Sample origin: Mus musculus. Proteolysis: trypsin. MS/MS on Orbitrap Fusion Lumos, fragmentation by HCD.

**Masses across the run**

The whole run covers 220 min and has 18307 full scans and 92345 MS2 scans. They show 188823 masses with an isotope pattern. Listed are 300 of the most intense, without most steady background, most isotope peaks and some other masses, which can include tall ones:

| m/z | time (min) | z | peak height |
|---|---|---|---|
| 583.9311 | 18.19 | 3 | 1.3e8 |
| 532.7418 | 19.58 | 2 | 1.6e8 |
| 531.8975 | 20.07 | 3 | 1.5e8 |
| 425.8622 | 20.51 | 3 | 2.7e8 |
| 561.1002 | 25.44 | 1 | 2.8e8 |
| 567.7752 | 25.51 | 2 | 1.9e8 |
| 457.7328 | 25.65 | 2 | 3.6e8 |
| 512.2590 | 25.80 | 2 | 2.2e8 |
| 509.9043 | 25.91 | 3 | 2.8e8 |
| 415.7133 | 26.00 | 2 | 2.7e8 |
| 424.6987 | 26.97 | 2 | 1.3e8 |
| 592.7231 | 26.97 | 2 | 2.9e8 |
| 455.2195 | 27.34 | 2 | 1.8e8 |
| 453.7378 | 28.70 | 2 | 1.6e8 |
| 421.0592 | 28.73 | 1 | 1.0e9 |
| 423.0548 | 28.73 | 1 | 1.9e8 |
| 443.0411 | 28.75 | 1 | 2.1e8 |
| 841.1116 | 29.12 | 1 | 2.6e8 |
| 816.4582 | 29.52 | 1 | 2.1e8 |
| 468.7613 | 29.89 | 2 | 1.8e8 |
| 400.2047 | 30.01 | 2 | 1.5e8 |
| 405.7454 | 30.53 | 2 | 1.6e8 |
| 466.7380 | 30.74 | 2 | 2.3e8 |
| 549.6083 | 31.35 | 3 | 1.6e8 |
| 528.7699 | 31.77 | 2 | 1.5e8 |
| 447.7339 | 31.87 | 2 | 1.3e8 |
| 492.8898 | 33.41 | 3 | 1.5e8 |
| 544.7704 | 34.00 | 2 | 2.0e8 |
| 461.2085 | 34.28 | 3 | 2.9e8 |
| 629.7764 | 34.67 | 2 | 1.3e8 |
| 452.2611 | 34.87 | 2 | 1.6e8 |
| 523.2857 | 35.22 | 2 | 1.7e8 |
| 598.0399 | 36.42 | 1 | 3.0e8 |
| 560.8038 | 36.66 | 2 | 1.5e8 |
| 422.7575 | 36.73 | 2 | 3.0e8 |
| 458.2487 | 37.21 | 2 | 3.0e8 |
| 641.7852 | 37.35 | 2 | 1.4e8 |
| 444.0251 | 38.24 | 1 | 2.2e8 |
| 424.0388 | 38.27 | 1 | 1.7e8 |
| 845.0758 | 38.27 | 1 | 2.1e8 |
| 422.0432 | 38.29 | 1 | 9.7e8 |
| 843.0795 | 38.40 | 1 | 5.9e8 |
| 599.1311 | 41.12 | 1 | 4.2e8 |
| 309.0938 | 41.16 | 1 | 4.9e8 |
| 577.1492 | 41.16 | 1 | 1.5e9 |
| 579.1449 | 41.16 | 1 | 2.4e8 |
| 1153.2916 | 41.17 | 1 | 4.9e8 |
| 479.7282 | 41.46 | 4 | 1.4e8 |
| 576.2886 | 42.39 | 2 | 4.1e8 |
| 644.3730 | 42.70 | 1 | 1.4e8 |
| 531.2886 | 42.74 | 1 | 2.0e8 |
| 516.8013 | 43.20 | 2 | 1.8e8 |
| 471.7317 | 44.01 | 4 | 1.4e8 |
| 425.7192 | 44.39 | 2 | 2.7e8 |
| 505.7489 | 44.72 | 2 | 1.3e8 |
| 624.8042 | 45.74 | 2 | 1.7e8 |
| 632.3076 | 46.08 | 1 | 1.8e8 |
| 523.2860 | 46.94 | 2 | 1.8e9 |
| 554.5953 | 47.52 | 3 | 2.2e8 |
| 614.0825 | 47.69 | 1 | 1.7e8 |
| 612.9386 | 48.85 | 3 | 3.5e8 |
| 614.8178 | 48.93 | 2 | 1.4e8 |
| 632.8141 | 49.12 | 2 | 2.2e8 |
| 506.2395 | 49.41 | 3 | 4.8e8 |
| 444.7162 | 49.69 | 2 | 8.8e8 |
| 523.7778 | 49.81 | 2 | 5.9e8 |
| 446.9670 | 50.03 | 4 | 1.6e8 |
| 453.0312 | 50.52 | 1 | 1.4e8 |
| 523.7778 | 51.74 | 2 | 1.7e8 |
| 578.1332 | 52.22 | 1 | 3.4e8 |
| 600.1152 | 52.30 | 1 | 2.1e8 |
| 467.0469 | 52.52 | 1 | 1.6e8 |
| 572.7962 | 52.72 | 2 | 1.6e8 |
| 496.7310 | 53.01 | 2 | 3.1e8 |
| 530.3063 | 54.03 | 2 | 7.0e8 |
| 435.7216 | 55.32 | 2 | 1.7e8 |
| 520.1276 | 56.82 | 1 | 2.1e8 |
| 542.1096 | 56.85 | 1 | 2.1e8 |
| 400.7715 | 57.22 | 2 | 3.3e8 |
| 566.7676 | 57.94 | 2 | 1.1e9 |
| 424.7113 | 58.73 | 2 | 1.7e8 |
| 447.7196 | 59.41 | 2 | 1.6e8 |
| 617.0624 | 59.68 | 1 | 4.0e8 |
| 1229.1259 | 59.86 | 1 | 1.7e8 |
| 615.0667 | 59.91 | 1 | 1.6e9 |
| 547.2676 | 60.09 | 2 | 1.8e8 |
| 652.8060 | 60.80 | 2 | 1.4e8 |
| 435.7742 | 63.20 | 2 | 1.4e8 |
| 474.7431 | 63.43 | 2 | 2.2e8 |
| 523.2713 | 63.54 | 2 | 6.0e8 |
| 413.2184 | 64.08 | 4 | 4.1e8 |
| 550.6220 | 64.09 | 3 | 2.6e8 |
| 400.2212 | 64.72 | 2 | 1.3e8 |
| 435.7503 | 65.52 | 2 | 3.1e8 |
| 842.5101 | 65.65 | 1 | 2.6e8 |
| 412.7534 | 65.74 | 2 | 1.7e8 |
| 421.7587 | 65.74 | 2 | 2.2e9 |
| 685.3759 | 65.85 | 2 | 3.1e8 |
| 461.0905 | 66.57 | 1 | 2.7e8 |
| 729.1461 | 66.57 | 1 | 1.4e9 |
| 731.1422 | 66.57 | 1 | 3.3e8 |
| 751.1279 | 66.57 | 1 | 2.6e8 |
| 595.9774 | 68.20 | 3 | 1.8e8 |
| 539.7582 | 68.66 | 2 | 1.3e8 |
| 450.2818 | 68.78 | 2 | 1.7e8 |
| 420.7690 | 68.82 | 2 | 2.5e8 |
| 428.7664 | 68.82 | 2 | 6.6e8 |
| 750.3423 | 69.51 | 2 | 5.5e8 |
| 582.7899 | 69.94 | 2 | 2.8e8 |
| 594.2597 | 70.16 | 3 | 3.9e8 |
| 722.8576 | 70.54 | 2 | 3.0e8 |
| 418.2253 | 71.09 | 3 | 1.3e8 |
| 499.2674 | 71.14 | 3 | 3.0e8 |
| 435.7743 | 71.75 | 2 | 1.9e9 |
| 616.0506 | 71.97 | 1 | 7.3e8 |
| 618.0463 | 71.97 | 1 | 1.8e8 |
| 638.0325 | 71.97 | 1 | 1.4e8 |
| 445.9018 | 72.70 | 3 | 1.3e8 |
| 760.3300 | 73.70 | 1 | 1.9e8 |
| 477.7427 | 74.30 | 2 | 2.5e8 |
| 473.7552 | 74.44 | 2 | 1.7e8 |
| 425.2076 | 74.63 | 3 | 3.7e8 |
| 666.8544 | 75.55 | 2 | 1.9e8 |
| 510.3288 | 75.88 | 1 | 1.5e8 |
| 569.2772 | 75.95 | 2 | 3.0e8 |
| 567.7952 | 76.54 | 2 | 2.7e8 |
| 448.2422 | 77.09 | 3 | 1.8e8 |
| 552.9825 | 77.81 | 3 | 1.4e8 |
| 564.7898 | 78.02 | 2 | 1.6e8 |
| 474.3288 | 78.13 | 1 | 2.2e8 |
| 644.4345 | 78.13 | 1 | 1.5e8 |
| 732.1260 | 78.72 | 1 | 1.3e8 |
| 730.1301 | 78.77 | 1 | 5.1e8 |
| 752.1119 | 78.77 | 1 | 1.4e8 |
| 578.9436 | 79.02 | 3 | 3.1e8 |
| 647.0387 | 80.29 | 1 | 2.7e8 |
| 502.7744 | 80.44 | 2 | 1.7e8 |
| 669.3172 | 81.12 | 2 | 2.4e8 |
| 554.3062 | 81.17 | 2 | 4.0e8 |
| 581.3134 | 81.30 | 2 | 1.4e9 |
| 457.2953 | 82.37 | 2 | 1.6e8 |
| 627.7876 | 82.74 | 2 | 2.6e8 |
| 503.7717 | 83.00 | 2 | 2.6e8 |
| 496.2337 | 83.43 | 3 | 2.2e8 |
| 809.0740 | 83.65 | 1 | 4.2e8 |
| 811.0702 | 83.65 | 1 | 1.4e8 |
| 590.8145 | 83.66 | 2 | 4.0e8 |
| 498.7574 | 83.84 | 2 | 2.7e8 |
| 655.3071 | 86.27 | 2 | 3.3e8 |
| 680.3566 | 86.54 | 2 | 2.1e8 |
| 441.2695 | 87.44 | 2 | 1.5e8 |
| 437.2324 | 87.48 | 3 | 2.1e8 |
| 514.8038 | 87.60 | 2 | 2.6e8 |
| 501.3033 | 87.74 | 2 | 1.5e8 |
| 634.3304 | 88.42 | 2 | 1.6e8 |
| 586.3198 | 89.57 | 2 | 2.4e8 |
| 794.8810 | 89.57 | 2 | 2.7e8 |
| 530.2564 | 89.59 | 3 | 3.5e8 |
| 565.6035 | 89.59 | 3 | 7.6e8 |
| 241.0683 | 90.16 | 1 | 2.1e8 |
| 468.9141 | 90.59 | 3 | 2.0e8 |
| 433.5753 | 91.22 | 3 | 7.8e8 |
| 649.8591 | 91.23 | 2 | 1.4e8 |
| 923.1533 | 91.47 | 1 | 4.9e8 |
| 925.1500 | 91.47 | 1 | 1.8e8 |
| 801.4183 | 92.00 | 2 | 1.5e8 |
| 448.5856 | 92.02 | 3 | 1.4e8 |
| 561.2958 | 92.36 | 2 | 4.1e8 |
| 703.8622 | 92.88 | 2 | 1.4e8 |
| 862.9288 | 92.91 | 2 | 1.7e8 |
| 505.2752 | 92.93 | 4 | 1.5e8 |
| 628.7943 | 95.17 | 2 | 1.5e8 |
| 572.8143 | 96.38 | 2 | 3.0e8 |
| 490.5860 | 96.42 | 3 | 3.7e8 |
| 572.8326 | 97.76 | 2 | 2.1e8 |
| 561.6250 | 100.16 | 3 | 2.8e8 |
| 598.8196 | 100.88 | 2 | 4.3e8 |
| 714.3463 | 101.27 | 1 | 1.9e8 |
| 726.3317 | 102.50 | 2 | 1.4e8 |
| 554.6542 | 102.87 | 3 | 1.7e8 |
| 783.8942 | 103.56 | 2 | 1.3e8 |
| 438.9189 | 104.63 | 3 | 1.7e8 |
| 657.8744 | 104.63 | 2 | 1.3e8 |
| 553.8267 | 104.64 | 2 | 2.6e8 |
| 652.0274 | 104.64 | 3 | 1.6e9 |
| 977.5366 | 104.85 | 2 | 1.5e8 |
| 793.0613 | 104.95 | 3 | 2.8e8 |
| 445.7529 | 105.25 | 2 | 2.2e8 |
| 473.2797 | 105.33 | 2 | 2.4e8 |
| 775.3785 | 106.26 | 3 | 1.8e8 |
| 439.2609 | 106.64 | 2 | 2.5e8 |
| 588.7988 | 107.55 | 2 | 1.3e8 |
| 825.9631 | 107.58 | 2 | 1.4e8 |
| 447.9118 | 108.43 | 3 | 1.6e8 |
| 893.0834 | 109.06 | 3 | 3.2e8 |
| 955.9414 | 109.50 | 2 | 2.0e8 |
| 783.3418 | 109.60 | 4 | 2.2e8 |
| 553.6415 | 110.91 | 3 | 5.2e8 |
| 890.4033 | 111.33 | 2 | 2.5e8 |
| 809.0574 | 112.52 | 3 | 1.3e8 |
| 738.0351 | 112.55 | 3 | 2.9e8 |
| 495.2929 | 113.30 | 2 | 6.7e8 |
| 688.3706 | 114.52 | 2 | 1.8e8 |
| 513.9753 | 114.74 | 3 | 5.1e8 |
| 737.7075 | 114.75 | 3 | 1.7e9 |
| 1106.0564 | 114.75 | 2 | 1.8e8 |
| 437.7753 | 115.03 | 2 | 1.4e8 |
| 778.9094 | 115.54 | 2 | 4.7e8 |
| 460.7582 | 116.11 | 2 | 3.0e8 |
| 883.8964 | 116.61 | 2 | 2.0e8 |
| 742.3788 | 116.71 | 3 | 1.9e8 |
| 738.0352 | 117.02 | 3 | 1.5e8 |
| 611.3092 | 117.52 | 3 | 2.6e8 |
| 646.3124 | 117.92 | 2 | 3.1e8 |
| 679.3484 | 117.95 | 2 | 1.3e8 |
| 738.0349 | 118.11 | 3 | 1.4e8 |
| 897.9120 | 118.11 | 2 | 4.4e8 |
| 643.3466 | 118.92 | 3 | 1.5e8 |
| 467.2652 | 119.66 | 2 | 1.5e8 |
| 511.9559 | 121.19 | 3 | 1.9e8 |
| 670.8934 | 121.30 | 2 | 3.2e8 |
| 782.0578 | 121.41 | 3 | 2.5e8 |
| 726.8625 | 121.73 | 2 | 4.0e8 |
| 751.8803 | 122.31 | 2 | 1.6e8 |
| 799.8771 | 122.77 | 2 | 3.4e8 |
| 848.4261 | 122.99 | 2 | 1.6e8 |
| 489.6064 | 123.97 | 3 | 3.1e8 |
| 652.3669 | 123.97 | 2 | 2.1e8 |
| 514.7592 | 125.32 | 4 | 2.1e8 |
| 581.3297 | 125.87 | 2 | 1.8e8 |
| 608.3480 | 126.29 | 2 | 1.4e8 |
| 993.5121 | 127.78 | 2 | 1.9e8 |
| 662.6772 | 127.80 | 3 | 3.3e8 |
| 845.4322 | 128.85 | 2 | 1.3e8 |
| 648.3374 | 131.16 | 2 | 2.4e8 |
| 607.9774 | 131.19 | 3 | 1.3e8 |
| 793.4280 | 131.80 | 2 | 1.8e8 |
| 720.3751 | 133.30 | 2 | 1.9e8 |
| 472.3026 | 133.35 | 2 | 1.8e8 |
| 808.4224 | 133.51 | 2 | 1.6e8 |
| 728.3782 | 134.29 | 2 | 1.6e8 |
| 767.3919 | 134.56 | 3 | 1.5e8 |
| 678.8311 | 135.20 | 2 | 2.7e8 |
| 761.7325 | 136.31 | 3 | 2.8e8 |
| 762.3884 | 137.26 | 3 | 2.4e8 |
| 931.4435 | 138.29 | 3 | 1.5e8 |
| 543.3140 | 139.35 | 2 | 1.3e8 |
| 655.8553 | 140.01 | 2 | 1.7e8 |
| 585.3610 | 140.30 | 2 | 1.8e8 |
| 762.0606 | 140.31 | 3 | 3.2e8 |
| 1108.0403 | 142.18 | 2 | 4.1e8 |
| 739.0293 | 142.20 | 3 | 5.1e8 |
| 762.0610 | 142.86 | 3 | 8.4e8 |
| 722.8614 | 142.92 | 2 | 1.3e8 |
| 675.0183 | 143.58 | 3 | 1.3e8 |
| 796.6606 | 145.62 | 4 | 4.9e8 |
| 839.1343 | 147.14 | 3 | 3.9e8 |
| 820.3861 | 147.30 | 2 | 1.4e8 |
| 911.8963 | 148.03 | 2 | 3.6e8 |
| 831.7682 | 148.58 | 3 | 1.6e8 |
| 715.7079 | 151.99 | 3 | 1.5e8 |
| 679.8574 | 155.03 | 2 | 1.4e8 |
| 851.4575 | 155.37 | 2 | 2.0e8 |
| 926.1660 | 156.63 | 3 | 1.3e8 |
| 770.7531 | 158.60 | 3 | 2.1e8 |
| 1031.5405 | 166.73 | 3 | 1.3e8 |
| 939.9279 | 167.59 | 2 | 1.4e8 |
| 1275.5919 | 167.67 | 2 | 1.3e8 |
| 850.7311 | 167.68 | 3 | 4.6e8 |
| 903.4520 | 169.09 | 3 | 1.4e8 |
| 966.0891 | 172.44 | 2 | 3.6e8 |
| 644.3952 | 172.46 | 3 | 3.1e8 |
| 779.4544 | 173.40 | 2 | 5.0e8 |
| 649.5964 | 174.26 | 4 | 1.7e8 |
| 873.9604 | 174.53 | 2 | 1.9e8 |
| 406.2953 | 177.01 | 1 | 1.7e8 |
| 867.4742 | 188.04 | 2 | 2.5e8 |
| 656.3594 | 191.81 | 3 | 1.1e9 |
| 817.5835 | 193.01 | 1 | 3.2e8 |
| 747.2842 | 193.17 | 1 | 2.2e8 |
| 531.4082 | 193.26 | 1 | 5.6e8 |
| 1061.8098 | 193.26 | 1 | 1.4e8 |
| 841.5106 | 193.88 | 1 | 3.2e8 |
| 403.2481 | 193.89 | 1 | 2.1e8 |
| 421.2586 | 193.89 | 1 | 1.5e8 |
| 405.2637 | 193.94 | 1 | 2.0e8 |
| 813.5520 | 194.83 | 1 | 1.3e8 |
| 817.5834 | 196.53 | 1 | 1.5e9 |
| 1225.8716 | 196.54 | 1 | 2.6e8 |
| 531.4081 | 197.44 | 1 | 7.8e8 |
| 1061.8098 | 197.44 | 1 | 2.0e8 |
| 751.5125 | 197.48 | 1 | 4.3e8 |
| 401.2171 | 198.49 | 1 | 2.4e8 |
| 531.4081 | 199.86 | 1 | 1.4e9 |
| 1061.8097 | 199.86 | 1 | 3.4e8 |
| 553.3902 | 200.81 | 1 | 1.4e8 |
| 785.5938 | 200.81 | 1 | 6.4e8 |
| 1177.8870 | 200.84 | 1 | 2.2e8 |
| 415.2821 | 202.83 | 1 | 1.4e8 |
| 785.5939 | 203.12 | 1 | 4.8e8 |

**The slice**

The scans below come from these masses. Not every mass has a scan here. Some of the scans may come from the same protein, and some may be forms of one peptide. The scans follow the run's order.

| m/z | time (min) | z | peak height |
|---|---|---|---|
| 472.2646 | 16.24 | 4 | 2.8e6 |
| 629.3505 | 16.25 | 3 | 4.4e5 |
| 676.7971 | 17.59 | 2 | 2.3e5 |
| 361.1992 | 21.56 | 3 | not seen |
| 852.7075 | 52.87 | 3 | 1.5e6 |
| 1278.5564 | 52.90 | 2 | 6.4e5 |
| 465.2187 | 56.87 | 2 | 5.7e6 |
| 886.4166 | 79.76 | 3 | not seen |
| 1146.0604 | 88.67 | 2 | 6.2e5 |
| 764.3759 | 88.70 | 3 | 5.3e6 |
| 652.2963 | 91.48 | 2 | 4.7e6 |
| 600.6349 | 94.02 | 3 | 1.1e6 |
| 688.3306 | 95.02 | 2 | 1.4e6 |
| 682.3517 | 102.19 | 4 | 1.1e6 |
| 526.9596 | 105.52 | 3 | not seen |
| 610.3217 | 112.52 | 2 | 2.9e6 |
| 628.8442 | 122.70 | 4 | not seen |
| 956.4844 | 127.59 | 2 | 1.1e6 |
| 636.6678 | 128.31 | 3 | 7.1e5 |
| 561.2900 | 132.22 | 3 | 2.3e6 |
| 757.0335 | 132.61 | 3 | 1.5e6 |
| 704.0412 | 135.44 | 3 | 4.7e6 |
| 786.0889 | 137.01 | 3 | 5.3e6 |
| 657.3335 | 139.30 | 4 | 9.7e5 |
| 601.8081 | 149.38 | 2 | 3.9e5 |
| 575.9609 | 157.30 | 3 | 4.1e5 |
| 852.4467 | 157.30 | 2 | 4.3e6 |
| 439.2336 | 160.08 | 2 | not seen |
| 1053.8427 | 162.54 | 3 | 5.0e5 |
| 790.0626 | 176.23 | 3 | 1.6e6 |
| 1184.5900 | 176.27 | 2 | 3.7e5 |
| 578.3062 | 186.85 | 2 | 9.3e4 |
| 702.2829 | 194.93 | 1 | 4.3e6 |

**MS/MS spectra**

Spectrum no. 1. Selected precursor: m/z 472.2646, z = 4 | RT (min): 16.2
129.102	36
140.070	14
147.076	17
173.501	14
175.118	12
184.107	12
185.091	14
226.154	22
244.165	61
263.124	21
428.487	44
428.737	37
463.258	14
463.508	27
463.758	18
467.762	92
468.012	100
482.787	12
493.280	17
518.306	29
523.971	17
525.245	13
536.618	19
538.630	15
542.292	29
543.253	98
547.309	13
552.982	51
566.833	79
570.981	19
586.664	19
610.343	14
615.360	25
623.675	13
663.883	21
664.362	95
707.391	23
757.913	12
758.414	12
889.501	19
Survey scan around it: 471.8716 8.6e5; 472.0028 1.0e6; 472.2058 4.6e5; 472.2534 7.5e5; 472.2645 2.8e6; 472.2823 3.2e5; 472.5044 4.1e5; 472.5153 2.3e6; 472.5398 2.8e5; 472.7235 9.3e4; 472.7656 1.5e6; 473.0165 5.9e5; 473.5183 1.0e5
Leading candidate: QTSSRPPPAGGRPKPQPK
Confidence: firm
Alternatives: n/a
Protein: Unconventional myosin-Ie (Myo1e, E9Q634)
Assignments: y(2) 244.17 | y(9)^2+ 482.79 | y(10)^2+ 518.31 | y(11)^2+ 566.83 | y(12)^2+ 615.36 | y(13)^2+ 663.88 | y(15)^3+ 523.97 | y(16)^3+ 552.98 | y(17)^3+ 586.66 | b(15)^2+ 757.91 | y(1)-H2O 129.10 | y(2)-H2O 226.15 | b(5)-NH3 543.25 | parent-H2O^4+ 467.76 | parent-NH3^4+ 468.01 | b(15)^2+ isotope 758.41

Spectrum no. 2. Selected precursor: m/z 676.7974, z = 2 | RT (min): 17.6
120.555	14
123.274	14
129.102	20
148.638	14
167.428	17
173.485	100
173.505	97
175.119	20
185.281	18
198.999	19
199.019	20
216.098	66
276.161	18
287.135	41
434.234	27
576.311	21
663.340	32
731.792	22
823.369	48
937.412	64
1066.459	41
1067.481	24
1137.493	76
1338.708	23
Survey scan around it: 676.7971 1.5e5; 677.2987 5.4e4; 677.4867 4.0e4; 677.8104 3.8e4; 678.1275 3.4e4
Leading candidate: SQAENC(cam)SAASATR
Confidence: firm
Alternatives: n/a
Protein: Interferon-inducible protein AIM2 (Aim2, Q91VJ1)
Assignments: y(1) 175.12 | y(4) 434.23 | y(6) 576.31 | y(7) 663.34 | y(8) 823.37 | y(9) 937.41 | y(10) 1066.46 | y(11) 1137.49 | b(2) 216.10 | b(3) 287.14

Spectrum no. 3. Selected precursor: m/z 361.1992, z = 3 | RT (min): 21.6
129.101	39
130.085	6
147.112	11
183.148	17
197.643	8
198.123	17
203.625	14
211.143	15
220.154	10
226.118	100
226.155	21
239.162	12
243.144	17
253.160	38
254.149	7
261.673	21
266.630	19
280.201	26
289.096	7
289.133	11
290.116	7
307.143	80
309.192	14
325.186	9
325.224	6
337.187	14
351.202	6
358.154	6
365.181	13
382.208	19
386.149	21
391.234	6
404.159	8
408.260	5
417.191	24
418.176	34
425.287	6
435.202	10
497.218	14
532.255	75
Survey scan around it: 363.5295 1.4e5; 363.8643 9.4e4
Leading candidate: PKPQVPQC(cam)K
Confidence: firm
Alternatives: n/a
Protein: Unconventional myosin-Ie (Myo1e, E9Q634)
Assignments: y(1) 147.11 | y(2) 307.14 | y(3) 435.20 | y(4) 532.26 | y(4)^2+ 266.63 | b(2) 226.16 | y(1)-H2O 129.10 | y(1)-NH3 130.09 | y(2)-H2O 289.13 | y(2)-NH3 290.12 | y(3)-H2O 417.19 | y(3)-NH3 418.18 | internal PQV 325.19 | internal PQC(cam) 386.15

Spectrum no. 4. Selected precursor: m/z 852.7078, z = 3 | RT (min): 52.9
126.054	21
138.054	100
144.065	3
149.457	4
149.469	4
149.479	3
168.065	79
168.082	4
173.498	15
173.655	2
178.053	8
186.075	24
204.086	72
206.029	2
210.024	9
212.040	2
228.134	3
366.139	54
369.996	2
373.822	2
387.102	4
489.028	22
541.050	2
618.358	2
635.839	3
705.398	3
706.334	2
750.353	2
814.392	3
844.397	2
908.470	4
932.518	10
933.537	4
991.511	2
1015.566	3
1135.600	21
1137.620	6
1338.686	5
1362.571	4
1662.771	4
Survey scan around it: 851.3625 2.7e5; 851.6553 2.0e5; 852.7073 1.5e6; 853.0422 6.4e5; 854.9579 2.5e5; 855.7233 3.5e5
Leading candidate: N(HexNAc4Hex5)LSVQMLK at M+1
Confidence: good
Alternatives: n/a
Protein: Dispatched RND transporter family member 2 (Disp2, A3KGG4)
Assignments: y(5) 618.36 | y(6) 705.40 | b(2) 228.13 | ox HexNAc fragment 138.05 | ox HexNAc fragment 144.07 | ox HexNAc-2H2O 168.07 | ox HexNAc-H2O 186.08 | ox HexNAc 204.09 | ox HexHexNAc 366.14 | Y0 932.52 | Y1 1135.60 | Y2 1338.69 | Y4 1662.77

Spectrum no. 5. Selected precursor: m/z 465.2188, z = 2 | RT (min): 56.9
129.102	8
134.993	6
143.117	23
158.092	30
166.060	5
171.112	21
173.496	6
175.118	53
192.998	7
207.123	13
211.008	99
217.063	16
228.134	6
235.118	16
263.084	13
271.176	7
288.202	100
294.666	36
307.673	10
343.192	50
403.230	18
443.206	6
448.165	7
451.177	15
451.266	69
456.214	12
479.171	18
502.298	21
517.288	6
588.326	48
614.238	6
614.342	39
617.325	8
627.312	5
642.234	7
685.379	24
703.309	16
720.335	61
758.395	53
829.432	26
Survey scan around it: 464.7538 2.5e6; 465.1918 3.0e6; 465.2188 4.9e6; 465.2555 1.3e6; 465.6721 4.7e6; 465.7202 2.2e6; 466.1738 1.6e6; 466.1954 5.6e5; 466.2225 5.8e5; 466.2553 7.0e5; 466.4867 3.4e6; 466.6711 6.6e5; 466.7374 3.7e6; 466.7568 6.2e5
Leading candidate: C(pyrocam)TPHYIR
Confidence: fair
Alternatives: n/a
Protein: Unconventional myosin-Ie (Myo1e, E9Q634) (or a close relative), if the peptide is right
Assignments: y(1) 175.12 | y(2) 288.20 | y(3) 451.27 | y(4) 588.33 | y(4)^2+ 294.67 | y(5) 685.38 | y(5)^2+ 343.19 | b(4) 479.17 | b(5) 642.23 | y(1)-NH3 158.09 | y(2)-NH3 271.18 | a(2) 217.06 | a(4) 451.18 | a(5) 614.24 | parent-H2O^2+ 456.21 | internal PH-CO 207.12 | internal PH 235.12

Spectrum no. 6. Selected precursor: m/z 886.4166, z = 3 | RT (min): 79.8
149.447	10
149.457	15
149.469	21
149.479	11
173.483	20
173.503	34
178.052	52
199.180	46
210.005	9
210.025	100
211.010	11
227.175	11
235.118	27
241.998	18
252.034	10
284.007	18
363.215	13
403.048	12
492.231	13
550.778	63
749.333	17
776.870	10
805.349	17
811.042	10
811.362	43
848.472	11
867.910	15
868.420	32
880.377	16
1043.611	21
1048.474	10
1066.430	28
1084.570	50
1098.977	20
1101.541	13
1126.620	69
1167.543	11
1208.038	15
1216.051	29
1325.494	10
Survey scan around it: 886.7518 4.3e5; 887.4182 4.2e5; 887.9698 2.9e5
Leading candidate: LLPHKPQLFQDNC(cam)GEMEQDTEK
Confidence: good
Alternatives: n/a
Protein: Endonuclease domain-containing 1 protein (Endod1, Q8C522)
Assignments: y(4) 492.23 | y(6) 749.33 | y(7) 880.38 | y(9) 1066.43 | y(18)^2+ 1098.98 | y(20)^2+ 1216.05 | b(2) 227.18 | a(2) 199.18

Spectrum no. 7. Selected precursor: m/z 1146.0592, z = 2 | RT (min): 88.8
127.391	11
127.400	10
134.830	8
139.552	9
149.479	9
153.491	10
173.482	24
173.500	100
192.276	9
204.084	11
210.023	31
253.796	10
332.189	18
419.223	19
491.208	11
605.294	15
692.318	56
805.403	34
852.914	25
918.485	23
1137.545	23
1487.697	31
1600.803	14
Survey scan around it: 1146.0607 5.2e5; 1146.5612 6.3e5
Leading candidate: NMIIDRENQC(cam)VIISGESGAGK
Confidence: good
Alternatives: n/a
Protein: Unconventional myosin-Ie (Myo1e, E9Q634)
Assignments: y(4) 332.19 | y(5) 419.22 | y(8) 692.32 | y(9) 805.40 | y(10) 918.49 | y(16)^2+ 852.91 | parent-NH3^2+ 1137.55

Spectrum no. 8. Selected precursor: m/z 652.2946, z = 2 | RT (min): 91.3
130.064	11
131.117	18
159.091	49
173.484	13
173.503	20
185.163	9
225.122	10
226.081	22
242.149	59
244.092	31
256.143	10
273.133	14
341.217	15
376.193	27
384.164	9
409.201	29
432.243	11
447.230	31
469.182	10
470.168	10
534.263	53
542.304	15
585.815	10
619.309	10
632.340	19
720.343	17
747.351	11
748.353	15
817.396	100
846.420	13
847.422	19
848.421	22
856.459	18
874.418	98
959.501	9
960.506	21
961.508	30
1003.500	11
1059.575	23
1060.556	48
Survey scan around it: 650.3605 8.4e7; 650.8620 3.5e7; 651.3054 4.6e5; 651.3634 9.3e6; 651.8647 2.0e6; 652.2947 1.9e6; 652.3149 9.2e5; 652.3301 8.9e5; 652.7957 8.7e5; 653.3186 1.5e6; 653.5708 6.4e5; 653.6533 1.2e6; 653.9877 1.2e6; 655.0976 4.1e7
Leading candidate: ENWGPWSAGGSR
Confidence: firm
Alternatives: n/a
Protein: Unconventional myosin-Ie (Myo1e, E9Q634)
Assignments: y(4) 376.19 | y(5) 447.23 | y(6) 534.26 | y(7) 720.34 | y(8) 817.40 | y(8)^2+ 409.20 | y(9) 874.42 | b(2) 244.09 | b(2)-H2O 226.08 | b(4)-H2O 469.18 | b(4)-NH3 470.17 | immonium W 159.09

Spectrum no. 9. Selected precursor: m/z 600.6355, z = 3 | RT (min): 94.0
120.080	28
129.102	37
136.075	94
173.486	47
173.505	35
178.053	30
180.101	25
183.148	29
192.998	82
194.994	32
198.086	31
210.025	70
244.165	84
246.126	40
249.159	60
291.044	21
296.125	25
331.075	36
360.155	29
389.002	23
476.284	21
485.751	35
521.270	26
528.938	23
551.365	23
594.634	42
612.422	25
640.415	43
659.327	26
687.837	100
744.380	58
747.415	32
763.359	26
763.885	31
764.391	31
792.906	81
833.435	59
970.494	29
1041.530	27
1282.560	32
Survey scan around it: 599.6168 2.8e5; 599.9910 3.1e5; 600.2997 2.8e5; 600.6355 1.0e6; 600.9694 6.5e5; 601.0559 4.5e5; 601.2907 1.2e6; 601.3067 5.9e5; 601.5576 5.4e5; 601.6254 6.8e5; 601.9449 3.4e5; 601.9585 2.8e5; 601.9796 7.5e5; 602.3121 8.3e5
Leading candidate: QSPLGFEAHDEITVTR
Confidence: firm
Alternatives: n/a
Protein: Structural maintenance of chromosomes protein 2 (Smc2, Q8CG48)
Assignments: y(4) 476.28 | y(7) 833.44 | y(8) 970.49 | y(8)^2+ 485.75 | y(9) 1041.53 | y(9)^2+ 521.27 | y(11)^2+ 659.33 | y(12)^2+ 687.84 | y(13)^2+ 744.38 | y(14)^2+ 792.91 | y(14)^3+ 528.94 | b(2)-H2O 198.09 | b(3)-NH3 296.13 | parent-H2O^3+ 594.63 | immonium F 120.08

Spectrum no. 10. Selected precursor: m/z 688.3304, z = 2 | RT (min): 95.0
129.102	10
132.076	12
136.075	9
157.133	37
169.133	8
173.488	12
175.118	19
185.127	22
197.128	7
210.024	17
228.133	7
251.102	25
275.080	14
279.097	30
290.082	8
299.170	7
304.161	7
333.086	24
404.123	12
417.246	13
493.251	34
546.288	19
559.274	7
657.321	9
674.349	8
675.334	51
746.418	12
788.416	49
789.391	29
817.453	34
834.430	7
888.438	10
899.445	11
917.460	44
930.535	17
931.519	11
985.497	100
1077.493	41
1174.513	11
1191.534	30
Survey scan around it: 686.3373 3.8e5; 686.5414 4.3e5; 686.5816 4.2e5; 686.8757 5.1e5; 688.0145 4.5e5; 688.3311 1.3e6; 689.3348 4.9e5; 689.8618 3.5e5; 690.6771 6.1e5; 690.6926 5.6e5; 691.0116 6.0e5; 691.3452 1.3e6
Leading candidate: ALNC(cam)EIEELER
Confidence: firm
Alternatives: n/a
Protein: Structural maintenance of chromosomes protein 2 (Smc2, Q8CG48)
Assignments: y(1) 175.12 | y(2) 304.16 | y(3) 417.25 | y(4) 546.29 | y(5) 675.33 | y(6) 788.42 | y(7) 917.46 | y(8) 1077.49 | y(9) 1191.53 | b(2) 185.13 | b(3) 299.17 | y(5)-H2O 657.32 | y(7)-H2O 899.45 | y(9)-NH3 1174.51 | a(2) 157.13 | internal LN 228.13 | internal NC(cam) 275.08 | internal C(cam)E 290.08 | internal NC(cam)E 404.12

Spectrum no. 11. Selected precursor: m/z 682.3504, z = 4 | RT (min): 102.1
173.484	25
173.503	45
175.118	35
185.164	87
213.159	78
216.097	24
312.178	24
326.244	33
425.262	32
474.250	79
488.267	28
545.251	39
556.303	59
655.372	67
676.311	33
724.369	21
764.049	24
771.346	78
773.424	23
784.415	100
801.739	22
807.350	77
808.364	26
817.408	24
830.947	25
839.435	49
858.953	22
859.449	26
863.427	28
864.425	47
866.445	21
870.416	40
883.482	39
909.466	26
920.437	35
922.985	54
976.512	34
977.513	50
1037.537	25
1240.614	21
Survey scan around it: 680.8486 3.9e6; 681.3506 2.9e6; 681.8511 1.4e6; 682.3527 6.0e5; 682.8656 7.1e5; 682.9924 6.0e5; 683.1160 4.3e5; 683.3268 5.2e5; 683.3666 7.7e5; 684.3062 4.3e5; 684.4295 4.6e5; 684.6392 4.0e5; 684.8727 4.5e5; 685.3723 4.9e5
Leading candidate: no peptide assigned

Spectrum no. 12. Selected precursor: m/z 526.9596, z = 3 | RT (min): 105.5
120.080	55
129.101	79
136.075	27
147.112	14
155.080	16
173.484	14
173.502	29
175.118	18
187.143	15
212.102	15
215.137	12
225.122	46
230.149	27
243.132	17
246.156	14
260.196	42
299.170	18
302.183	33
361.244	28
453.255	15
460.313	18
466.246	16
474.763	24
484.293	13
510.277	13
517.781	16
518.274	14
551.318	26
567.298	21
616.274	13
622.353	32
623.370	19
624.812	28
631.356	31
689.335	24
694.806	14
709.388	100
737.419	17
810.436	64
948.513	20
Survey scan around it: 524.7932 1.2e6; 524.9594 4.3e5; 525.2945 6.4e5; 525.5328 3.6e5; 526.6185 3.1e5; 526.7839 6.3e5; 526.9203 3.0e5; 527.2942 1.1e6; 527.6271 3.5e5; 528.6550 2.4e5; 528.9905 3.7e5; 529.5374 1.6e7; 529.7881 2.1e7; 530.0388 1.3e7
Leading candidate: GKQGLFPNNYVTKI
Confidence: firm
Alternatives: n/a
Protein: Unconventional myosin-Ie (Myo1e, E9Q634)
Assignments: y(2) 260.20 | y(3) 361.24 | y(4) 460.31 | y(5) 623.37 | y(6) 737.42 | y(8) 948.51 | y(8)^2+ 474.76 | b(5) 484.29 | b(6) 631.36 | y(8)-NH3^2+ 466.25 | internal QGL 299.17 | immonium F 120.08 | immonium Y 136.08

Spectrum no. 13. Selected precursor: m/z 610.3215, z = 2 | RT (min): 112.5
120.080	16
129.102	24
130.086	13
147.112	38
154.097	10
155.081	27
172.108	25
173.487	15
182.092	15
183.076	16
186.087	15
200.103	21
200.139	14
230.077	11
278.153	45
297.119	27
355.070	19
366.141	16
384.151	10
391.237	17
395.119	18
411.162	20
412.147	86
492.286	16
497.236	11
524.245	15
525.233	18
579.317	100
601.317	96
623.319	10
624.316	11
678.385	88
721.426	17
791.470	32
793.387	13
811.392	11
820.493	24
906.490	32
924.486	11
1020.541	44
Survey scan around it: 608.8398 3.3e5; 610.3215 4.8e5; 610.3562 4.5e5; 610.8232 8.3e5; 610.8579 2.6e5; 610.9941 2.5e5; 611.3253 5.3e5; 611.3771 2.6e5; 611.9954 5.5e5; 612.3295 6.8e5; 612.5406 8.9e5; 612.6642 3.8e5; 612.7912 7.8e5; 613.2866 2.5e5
Leading candidate: QANDLVSTLMK
Confidence: firm
Alternatives: n/a
Protein: Unconventional myosin-Ie (Myo1e, E9Q634)
Assignments: y(1) 147.11 | y(2) 278.15 | y(3) 391.24 | y(4) 492.29 | y(5) 579.32 | y(6) 678.39 | y(7) 791.47 | y(8) 906.49 | y(9) 1020.54 | b(2) 200.10 | y(1)-H2O 129.10 | y(1)-NH3 130.09 | b(2)-H2O 182.09 | b(2)-NH3 183.08 | b(3)-NH3 297.12 | b(4)-H2O 411.16 | b(4)-NH3 412.15 | b(5)-H2O 524.25 | b(5)-NH3 525.23 | b(6)-H2O 623.32 | b(8)-H2O 811.39 | b(9)-H2O 924.49 | a(2) 172.11 | parent-H2O^2+ 601.32 | internal AN 186.09 | internal ND 230.08

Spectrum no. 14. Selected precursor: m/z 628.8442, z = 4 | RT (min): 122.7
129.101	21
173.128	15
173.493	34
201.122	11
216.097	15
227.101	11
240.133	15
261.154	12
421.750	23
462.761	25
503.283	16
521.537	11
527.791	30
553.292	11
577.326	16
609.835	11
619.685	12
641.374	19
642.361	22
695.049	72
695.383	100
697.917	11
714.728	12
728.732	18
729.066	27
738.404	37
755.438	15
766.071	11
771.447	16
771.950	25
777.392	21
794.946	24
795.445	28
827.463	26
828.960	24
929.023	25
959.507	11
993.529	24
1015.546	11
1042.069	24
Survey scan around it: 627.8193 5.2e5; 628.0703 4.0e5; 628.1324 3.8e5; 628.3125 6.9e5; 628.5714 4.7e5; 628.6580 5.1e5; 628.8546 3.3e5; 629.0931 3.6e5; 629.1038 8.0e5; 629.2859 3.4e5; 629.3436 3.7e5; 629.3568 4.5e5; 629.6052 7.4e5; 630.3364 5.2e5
Leading candidate: LSQTPESLDFLKVPDQGVAGVRR
Confidence: firm
Alternatives: n/a
Protein: Unconventional myosin-Ie (Myo1e, E9Q634)
Assignments: y(8)^2+ 421.75 | y(10)^2+ 527.79 | y(11)^2+ 577.33 | y(12)^2+ 641.37 | y(13)^2+ 697.92 | y(14)^2+ 771.45 | y(15)^2+ 828.96 | y(17)^2+ 929.02 | y(17)^3+ 619.69 | y(19)^2+ 1042.07 | y(19)^3+ 695.05 | y(20)^3+ 728.73 | b(2) 201.12 | a(2) 173.13 | y(19)^3+ isotope 695.38 | y(20)^3+ isotope 729.07 | y(14)^2+ isotope 771.95

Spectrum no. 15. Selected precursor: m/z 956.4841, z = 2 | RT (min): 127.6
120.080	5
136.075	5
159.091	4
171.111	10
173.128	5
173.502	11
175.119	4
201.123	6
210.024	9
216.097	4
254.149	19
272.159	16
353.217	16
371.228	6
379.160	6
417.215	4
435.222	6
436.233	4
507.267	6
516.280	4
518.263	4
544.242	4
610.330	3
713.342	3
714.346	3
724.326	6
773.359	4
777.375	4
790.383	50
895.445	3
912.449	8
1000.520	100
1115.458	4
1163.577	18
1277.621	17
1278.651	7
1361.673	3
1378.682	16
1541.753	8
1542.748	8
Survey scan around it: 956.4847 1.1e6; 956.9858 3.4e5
Leading candidate: AVTVYTNYPLPGEAFNR
Confidence: firm
Alternatives: n/a
Protein: Glycogen debranching enzyme (Agl, F8VPN4)
Assignments: y(1) 175.12 | y(3) 436.23 | y(4) 507.27 | y(7) 790.38 | y(9) 1000.52 | y(10) 1163.58 | y(11) 1277.62 | y(12) 1378.68 | y(13) 1541.75 | b(2) 171.11 | b(3) 272.16 | b(4) 371.23 | b(8) 912.45 | y(7)-NH3 773.36 | b(3)-H2O 254.15 | b(4)-H2O 353.22 | b(5)-H2O 516.28 | internal VT-CO 173.13 | internal VT 201.12 | internal TN 216.10 | internal YTN 379.16 | immonium F 120.08 | immonium Y 136.08 | y(13) isotope 1542.75

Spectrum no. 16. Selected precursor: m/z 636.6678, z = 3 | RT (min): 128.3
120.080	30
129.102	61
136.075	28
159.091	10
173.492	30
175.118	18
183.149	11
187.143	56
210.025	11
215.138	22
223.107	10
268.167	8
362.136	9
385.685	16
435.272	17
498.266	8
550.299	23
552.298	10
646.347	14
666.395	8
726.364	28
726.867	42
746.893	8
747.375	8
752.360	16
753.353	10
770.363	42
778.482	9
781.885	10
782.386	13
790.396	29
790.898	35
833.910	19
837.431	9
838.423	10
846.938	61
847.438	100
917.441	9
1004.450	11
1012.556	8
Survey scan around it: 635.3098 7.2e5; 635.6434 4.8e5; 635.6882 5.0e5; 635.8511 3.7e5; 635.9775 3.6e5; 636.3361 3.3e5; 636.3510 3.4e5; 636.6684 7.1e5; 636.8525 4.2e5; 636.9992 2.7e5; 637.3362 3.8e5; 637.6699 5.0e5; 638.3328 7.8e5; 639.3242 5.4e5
Leading candidate: KLPLGFTFSFPC(cam)HQTK
Confidence: good
Alternatives: n/a
Protein: Hexokinase-2 (Hk2, O08528)
Assignments: y(6) 770.36 | y(6)^2+ 385.69 | y(7) 917.44 | y(8) 1004.45 | y(14)^2+ 833.91 | y(1)-H2O 129.10 | y(6)-H2O 752.36 | immonium F 120.08

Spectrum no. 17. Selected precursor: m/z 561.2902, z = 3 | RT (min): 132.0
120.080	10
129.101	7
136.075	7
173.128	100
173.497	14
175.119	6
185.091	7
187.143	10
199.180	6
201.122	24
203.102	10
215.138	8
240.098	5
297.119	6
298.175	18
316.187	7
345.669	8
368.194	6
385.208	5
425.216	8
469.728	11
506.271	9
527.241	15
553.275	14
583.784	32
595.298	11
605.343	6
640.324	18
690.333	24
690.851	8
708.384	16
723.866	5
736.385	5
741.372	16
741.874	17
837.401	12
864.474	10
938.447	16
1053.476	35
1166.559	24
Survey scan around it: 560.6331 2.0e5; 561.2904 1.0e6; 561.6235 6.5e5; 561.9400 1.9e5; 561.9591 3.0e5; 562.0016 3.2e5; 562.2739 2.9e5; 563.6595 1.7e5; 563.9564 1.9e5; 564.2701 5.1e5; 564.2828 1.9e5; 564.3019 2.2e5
Leading candidate: SITTIIDTFHQYSR
Confidence: firm
Alternatives: n/a
Protein: Protein S100-A9 (S100a9, P31725)
Assignments: y(1) 175.12 | y(3) 425.22 | y(4) 553.28 | y(5) 690.33 | y(5)^2+ 345.67 | y(6) 837.40 | y(7) 938.45 | y(7)^2+ 469.73 | y(8) 1053.48 | y(8)^2+ 527.24 | y(9) 1166.56 | y(9)^2+ 583.78 | y(10)^2+ 640.32 | y(11)^2+ 690.85 | y(12)^2+ 741.37 | b(2) 201.12 | b(4)-H2O 385.21 | a(2) 173.13 | internal TT-H2O 185.09 | internal IT-CO 187.14 | internal TT 203.10 | internal IT 215.14 | internal ITT-H2O 298.18 | internal ITT 316.19 | immonium F 120.08 | immonium Y 136.08 | y(12)^2+ isotope 741.87

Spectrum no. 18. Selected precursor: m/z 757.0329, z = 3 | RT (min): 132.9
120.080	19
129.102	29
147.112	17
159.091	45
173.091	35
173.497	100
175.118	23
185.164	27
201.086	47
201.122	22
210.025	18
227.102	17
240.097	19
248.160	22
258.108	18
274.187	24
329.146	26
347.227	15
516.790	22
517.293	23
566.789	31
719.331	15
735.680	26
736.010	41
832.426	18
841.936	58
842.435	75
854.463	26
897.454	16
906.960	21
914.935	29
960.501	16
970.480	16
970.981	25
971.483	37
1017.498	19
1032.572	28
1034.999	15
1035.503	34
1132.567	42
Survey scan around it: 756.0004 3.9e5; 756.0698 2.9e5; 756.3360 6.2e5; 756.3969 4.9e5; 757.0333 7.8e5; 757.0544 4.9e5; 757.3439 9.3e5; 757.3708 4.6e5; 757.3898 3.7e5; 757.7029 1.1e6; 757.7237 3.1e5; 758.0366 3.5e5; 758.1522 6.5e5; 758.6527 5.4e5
Leading candidate: AEEQEPELTSTPNFVVEVTK plus a sodium ion in place of a proton (+21.982 Da), site not determined
Confidence: tentative
Alternatives: n/a
Protein: a variant or close relative of Complement component 1 Q subcomponent-binding protein, mitochondrial (C1qbp, O35658), if the peptide is right
Assignments: y(1) 147.11 | y(2) 248.16 | y(3) 347.23 | y(9) 1032.57 | y(9)^2+ 516.79 | y(15)^2+ 841.94 | y(17)^2+ 970.48 | y(18)^2+ 1035.00 | b(2) 201.09 | y(1)-H2O 129.10 | y(16)-H2O^2+ 897.45 | a(2) 173.09 | immonium F 120.08 | y(9)^2+ isotope 517.29 | y(15)^2+ isotope 842.44 | y(17)^2+ isotope 970.98 | y(17)^2+ 2nd isotope 971.48 | y(18)^2+ isotope 1035.50

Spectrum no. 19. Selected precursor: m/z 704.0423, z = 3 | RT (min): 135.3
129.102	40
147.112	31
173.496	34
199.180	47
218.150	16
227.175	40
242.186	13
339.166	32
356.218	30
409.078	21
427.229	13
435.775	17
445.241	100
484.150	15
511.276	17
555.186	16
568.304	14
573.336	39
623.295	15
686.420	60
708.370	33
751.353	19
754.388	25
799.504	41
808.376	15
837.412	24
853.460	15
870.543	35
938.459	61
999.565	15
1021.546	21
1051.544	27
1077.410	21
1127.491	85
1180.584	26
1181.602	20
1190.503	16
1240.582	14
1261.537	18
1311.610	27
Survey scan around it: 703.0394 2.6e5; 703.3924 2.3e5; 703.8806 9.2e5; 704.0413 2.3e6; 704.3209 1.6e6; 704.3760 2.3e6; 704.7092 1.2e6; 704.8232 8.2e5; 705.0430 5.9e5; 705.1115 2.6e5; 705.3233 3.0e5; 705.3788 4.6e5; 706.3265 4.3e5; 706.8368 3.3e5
Leading candidate: (pyro)-QVQFHQGFGDLAILKPSNK
Confidence: firm
Alternatives: n/a
Protein: Unconventional myosin-Ie (Myo1e, E9Q634)
Assignments: y(1) 147.11 | y(4) 445.24 | y(5) 573.34 | y(6) 686.42 | y(7) 799.50 | y(8) 870.54 | y(8)^2+ 435.78 | b(3) 339.17 | b(5) 623.30 | b(6) 751.35 | b(7) 808.38 | b(10) 1127.49 | b(11) 1240.58 | b(12) 1311.61 | y(1)-H2O 129.10 | y(4)-H2O 427.23 | internal IL-CO 199.18 | internal IL 227.18 | internal LK 242.19

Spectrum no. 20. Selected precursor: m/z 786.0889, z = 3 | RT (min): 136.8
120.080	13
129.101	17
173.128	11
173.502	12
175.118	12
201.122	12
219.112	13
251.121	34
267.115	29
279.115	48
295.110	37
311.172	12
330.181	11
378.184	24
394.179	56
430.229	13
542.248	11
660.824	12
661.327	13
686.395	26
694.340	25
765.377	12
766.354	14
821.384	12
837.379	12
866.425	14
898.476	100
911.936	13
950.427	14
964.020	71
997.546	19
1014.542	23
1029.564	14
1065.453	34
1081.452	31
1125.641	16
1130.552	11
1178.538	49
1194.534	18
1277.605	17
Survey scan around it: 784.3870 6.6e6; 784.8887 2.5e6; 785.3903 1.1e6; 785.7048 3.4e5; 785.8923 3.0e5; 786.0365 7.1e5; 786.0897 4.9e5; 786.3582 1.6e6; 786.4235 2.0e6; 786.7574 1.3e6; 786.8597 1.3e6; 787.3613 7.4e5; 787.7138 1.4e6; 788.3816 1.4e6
Leading candidate: LSQTPESLDFLKVPDQGVAGVR
Confidence: good
Alternatives: n/a
Protein: Unconventional myosin-Ie (Myo1e, E9Q634)
Assignments: y(1) 175.12 | y(7) 686.40 | y(9) 898.48 | y(10) 997.55 | y(11) 1125.64 | y(18)^2+ 964.02 | y(19)^2+ 1014.54 | b(2) 201.12 | b(4) 430.23 | b(3)-H2O 311.17 | a(2) 173.13 | internal PESLD 542.25 | immonium F 120.08
Apparently also in the isolation window: MFVLDEADEM(ox)LSR (2+, m/z 786.36): b(2) 279.12 | b(3) 378.18 | y(7) 837.38 | y(9) 1081.45 | y(10) 1194.53

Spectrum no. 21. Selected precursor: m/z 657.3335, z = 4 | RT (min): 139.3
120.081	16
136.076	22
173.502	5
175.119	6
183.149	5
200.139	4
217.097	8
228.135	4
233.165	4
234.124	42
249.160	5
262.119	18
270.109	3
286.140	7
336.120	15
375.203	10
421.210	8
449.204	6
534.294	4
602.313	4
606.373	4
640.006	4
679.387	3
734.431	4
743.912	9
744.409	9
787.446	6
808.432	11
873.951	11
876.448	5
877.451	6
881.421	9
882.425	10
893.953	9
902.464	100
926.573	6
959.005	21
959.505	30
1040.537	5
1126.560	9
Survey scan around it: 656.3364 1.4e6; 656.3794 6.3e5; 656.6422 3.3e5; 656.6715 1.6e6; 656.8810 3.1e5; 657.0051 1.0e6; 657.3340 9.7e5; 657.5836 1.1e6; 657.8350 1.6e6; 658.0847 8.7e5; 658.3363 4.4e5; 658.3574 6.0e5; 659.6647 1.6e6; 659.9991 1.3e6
Leading candidate: NFIGDYIGMEERPELQQFVGKR
Confidence: firm
Alternatives: n/a
Protein: Unconventional myosin-Ie (Myo1e, E9Q634)
Assignments: y(1) 175.12 | y(5) 606.37 | y(6) 734.43 | y(11)^2+ 679.39 | y(12)^2+ 743.91 | y(13)^2+ 808.43 | y(14)^2+ 873.95 | y(15)^2+ 902.46 | y(16)^2+ 959.01 | y(17)^2+ 1040.54 | y(19)^2+ 1126.56 | b(2) 262.12 | b(3) 375.20 | y(15)-NH3^2+ 893.95 | a(2) 234.12 | internal IGD 286.14 | internal GDY 336.12 | internal IGDY 449.20 | immonium F 120.08 | immonium Y 136.08 | y(12)^2+ isotope 744.41 | y(16)^2+ isotope 959.51

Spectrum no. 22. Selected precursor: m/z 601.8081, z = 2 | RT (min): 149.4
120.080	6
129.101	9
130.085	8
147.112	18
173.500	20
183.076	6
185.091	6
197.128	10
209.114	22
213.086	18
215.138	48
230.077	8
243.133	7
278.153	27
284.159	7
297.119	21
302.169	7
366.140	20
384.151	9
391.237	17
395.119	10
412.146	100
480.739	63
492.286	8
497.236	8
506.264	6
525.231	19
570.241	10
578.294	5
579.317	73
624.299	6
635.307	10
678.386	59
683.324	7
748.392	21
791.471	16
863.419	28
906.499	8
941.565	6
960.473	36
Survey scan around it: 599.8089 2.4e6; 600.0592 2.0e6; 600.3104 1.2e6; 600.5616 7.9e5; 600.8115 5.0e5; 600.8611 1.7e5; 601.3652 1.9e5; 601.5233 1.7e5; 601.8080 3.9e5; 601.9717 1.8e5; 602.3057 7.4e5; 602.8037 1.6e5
Compared with scan 13, the neutral mass is about 17.03 Da lighter. The peaks in common include that scan's y(1), y(2), y(3), y(4), y(5), y(6), y(7) and y(8). Shifted by that mass: that scan's b(2) to 183.08.
Leading candidate: (pyro)-QANDLVSTLMK
Confidence: firm
Alternatives: n/a
Protein: Unconventional myosin-Ie (Myo1e, E9Q634)
Assignments: y(1) 147.11 | y(2) 278.15 | y(3) 391.24 | y(4) 492.29 | y(5) 579.32 | y(6) 678.39 | y(7) 791.47 | y(8) 906.50 | b(2) 183.08 | b(3) 297.12 | b(4) 412.15 | b(5) 525.23 | b(6) 624.30 | y(1)-H2O 129.10 | y(1)-NH3 130.09 | b(4)-NH3 395.12 | a(4) 384.15 | a(5) 497.24 | internal TL-H2O 197.13 | internal TL 215.14 | internal ND 230.08 | internal STL-H2O 284.16 | internal STL 302.17

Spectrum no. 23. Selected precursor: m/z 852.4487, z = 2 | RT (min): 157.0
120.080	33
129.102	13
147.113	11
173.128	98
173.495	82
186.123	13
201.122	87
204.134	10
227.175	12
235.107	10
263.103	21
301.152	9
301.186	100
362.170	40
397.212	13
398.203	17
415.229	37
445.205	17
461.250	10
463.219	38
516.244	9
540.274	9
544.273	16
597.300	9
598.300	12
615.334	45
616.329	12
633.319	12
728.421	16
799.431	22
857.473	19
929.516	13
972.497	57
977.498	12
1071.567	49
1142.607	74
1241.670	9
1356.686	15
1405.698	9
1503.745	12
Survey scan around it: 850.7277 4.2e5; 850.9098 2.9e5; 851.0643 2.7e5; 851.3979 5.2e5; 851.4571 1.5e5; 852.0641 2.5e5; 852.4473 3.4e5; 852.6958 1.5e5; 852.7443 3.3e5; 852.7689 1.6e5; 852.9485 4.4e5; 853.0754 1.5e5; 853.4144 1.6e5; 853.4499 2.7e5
Leading candidate: TVFDVAVDELSLNPGK
Confidence: firm
Alternatives: n/a
Protein: Hexokinase-2 (Hk2, O08528)
Assignments: y(1) 147.11 | y(2) 204.13 | y(3) 301.19 | y(4) 415.23 | y(7) 728.42 | y(8) 857.47 | y(9) 972.50 | y(10) 1071.57 | y(11) 1142.61 | y(12) 1241.67 | y(13) 1356.69 | y(14) 1503.75 | b(2) 201.12 | b(4) 463.22 | b(6) 633.32 | y(1)-H2O 129.10 | y(2)-H2O 186.12 | y(4)-NH3 398.20 | b(4)-H2O 445.21 | b(5)-H2O 544.27 | a(2) 173.13 | internal FD-CO 235.11 | internal FD 263.10 | internal VFD 362.17 | immonium F 120.08

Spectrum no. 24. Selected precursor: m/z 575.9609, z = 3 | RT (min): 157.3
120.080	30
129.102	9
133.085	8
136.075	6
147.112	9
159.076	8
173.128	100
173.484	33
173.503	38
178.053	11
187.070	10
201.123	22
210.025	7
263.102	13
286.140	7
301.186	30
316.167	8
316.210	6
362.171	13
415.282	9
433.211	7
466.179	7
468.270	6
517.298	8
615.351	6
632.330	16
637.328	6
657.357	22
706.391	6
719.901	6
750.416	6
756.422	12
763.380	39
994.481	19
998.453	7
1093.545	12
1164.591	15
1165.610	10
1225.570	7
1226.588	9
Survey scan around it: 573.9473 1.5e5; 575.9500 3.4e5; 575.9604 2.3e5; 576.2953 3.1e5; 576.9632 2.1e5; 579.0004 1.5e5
Against scan 23, the neutral mass is about 21.98 Da heavier. Recurring here: scan 23's b(2), y(1) and y(3). Shifted by that mass: that scan's y(9) to 994.48, y(10) to 1093.55, y(11) to 1164.59.
Leading candidate: TVFDVAVDELSLNPGK + a sodium ion in place of a proton (+21.982 Da) (site open)
Confidence: good
Alternatives: n/a
Protein: Hexokinase-2 (Hk2, O08528)
Assignments: y(1) 147.11 | y(3) 301.19 | y(6) 615.35 | y(9) 994.48 | y(10) 1093.55 | y(11) 1164.59 | y(12)^2+ 632.33 | y(14)^2+ 763.38 | b(2) 201.12 | b(9) 998.45 | y(1)-H2O 129.10 | a(2) 173.13 | internal FD 263.10 | internal DVA 286.14 | internal VFD 362.17 | internal FDVA 433.21 | immonium F 120.08

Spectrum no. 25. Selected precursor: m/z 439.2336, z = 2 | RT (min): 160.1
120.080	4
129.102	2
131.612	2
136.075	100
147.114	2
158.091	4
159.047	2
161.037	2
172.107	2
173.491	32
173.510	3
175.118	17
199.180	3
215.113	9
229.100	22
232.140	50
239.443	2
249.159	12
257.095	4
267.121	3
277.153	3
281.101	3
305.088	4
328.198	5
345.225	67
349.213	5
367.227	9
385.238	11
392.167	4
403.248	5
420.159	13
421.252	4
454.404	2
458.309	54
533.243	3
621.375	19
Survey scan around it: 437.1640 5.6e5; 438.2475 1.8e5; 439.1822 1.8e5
Leading candidate: C(pyrocam)LYLIGR
Confidence: fair
Alternatives: n/a
Protein: Unconventional myosin-Ie (Myo1e, E9Q634), if the peptide is right
Assignments: y(1) 175.12 | y(2) 232.14 | y(3) 345.23 | y(4) 458.31 | y(5) 621.38 | b(2) 257.10 | b(3) 420.16 | b(4) 533.24 | y(1)-NH3 158.09 | y(2)-NH3 215.11 | y(3)-NH3 328.20 | a(2) 229.10 | a(3) 392.17 | internal LY-CO 249.16 | internal LY 277.15 | immonium Y 136.08

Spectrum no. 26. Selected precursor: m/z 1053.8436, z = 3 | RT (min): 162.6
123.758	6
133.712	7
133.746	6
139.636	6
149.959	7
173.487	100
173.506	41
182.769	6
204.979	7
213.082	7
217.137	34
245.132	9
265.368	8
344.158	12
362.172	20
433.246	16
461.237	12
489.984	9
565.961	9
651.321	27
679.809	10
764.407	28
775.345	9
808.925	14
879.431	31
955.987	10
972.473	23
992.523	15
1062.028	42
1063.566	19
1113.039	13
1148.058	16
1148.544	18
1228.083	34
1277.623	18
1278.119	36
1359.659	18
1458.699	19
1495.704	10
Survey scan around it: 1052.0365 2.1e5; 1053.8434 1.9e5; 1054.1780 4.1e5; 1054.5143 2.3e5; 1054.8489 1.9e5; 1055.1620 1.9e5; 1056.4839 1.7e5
Leading candidate: MLPTYVC(cam)ATPDGTEKGDFLALDLGGTNFR
Confidence: good
Alternatives: n/a
Protein: Hexokinase-2 (Hk2, O08528)
Assignments: y(6) 651.32 | y(7) 764.41 | y(8) 879.43 | y(9) 992.52 | y(10) 1063.57 | y(18)^2+ 955.99 | y(20)^2+ 1062.03 | y(22)^2+ 1148.06 | y(23)^2+ 1228.08 | y(24)^2+ 1277.62 | y(27)^3+ 972.47 | b(2) 245.13 | a(2) 217.14 | internal PTY 362.17 | y(24)^2+ isotope 1278.12

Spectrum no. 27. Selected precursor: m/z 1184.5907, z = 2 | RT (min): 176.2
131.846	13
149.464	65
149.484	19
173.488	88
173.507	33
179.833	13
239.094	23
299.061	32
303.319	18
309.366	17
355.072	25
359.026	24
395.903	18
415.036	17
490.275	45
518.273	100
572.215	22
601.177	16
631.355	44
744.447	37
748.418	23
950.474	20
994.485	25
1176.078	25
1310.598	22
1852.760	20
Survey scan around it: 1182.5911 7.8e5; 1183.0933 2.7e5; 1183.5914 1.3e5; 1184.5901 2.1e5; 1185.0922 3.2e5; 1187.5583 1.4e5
Leading candidate: (pyro)-QGVLHLLQSVNMDSDQFQLGR
Confidence: good
Alternatives: n/a
Protein: Unconventional myosin-Ie (Myo1e, E9Q634)
Assignments: y(6) 748.42 | y(8) 950.47 | y(11) 1310.60 | y(17)^2+ 994.49 | b(5) 518.27 | b(6) 631.36 | b(7) 744.45 | parent-NH3^2+ 1176.08

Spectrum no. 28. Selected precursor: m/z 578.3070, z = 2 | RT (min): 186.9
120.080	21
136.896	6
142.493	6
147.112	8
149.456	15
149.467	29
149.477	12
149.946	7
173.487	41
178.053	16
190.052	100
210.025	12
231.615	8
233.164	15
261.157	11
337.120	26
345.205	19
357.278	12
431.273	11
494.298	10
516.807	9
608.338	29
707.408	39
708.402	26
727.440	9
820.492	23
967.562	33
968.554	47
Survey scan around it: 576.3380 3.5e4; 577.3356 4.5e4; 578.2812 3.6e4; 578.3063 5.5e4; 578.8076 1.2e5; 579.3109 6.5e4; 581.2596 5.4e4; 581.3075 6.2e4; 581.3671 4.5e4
Leading candidate: no confident match

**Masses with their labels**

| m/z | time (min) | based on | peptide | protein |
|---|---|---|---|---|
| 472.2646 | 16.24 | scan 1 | QTSSRPPPAGGRPKPQPK | Myo1e |
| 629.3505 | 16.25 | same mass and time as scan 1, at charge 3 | QTSSRPPPAGGRPKPQPK | Myo1e |
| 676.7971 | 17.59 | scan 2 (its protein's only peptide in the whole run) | SQAENC(cam)SAASATR | Aim2 (rests on one peptide) |
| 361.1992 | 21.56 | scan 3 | PKPQVPQC(cam)K | Myo1e |
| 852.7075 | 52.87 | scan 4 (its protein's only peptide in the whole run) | N(HexNAc4Hex5)LSVQMLK at M+1 | Disp2 (rests on one peptide) |
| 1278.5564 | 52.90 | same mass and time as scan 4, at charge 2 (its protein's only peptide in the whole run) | N(HexNAc4Hex5)LSVQMLK at M+1 | Disp2 (rests on one peptide) |
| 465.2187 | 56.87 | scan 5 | C(pyrocam)TPHYIR (uncertain) | Myo1e (or a close relative), if the peptide is right |
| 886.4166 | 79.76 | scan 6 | LLPHKPQLFQDNC(cam)GEMEQDTEK | Endod1 |
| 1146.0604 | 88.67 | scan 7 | NMIIDRENQC(cam)VIISGESGAGK | Myo1e |
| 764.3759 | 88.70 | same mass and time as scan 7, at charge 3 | NMIIDRENQC(cam)VIISGESGAGK | Myo1e |
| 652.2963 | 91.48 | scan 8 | ENWGPWSAGGSR | Myo1e |
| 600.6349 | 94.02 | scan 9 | QSPLGFEAHDEITVTR | Smc2 |
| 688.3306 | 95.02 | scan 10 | ALNC(cam)EIEELER | Smc2 |
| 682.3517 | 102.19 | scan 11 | unassigned | - |
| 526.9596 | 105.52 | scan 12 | GKQGLFPNNYVTKI | Myo1e |
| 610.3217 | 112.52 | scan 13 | QANDLVSTLMK | Myo1e |
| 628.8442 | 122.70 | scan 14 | LSQTPESLDFLKVPDQGVAGVRR | Myo1e |
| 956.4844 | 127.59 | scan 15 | AVTVYTNYPLPGEAFNR | Agl |
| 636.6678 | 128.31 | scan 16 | KLPLGFTFSFPC(cam)HQTK | Hk2 |
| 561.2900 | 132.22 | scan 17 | SITTIIDTFHQYSR | S100a9 |
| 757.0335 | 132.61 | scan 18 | AEEQEPELTSTPNFVVEVTK + a sodium ion in place of a proton (+21.982 Da) (site open) (only a guess) | a variant or close relative of C1qbp, if the peptide is right |
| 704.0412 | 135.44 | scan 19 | (pyro)-QVQFHQGFGDLAILKPSNK | Myo1e |
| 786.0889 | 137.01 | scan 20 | LSQTPESLDFLKVPDQGVAGVR | Myo1e |
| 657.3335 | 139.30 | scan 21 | NFIGDYIGMEERPELQQFVGKR | Myo1e |
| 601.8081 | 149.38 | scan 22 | (pyro)-QANDLVSTLMK | Myo1e |
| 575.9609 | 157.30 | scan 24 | TVFDVAVDELSLNPGK, carrying a sodium ion in place of a proton (+21.982 Da) at an undetermined site | Hk2 |
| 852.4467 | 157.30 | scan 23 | TVFDVAVDELSLNPGK | Hk2 |
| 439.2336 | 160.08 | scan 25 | C(pyrocam)LYLIGR (uncertain) | Myo1e, if the peptide is right |
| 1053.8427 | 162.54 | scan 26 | MLPTYVC(cam)ATPDGTEKGDFLALDLGGTNFR | Hk2 |
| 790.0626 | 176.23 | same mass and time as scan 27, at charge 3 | (pyro)-QGVLHLLQSVNMDSDQFQLGR | Myo1e |
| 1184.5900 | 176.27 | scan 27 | (pyro)-QGVLHLLQSVNMDSDQFQLGR | Myo1e |
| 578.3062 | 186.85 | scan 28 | unassigned | - |
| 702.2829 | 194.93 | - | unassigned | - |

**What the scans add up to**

- Scans 1, 3, 7, 8, 12, 13, 14, 19, 20, 21, 22 and 27: 11 peptides of Unconventional myosin-Ie (Myo1e, E9Q634). These scans cover residues 98-118, 568-578, 653-673, 740-761, 884-914, 1007-1056 and 1094-1107 of its 1107 residues. Scans 5 and 25 may belong here too.
- Scans 9 and 10: 2 peptides of Structural maintenance of chromosomes protein 2 (Smc2, Q8CG48). These scans cover residues 90-105 and 276-286 of its 1191 residues.
- Scans 16, 23, 24 and 26: 3 peptides of Hexokinase-2 (Hk2, O08528). These scans cover residues 147-162, 511-539 and 723-738 of its 917 residues.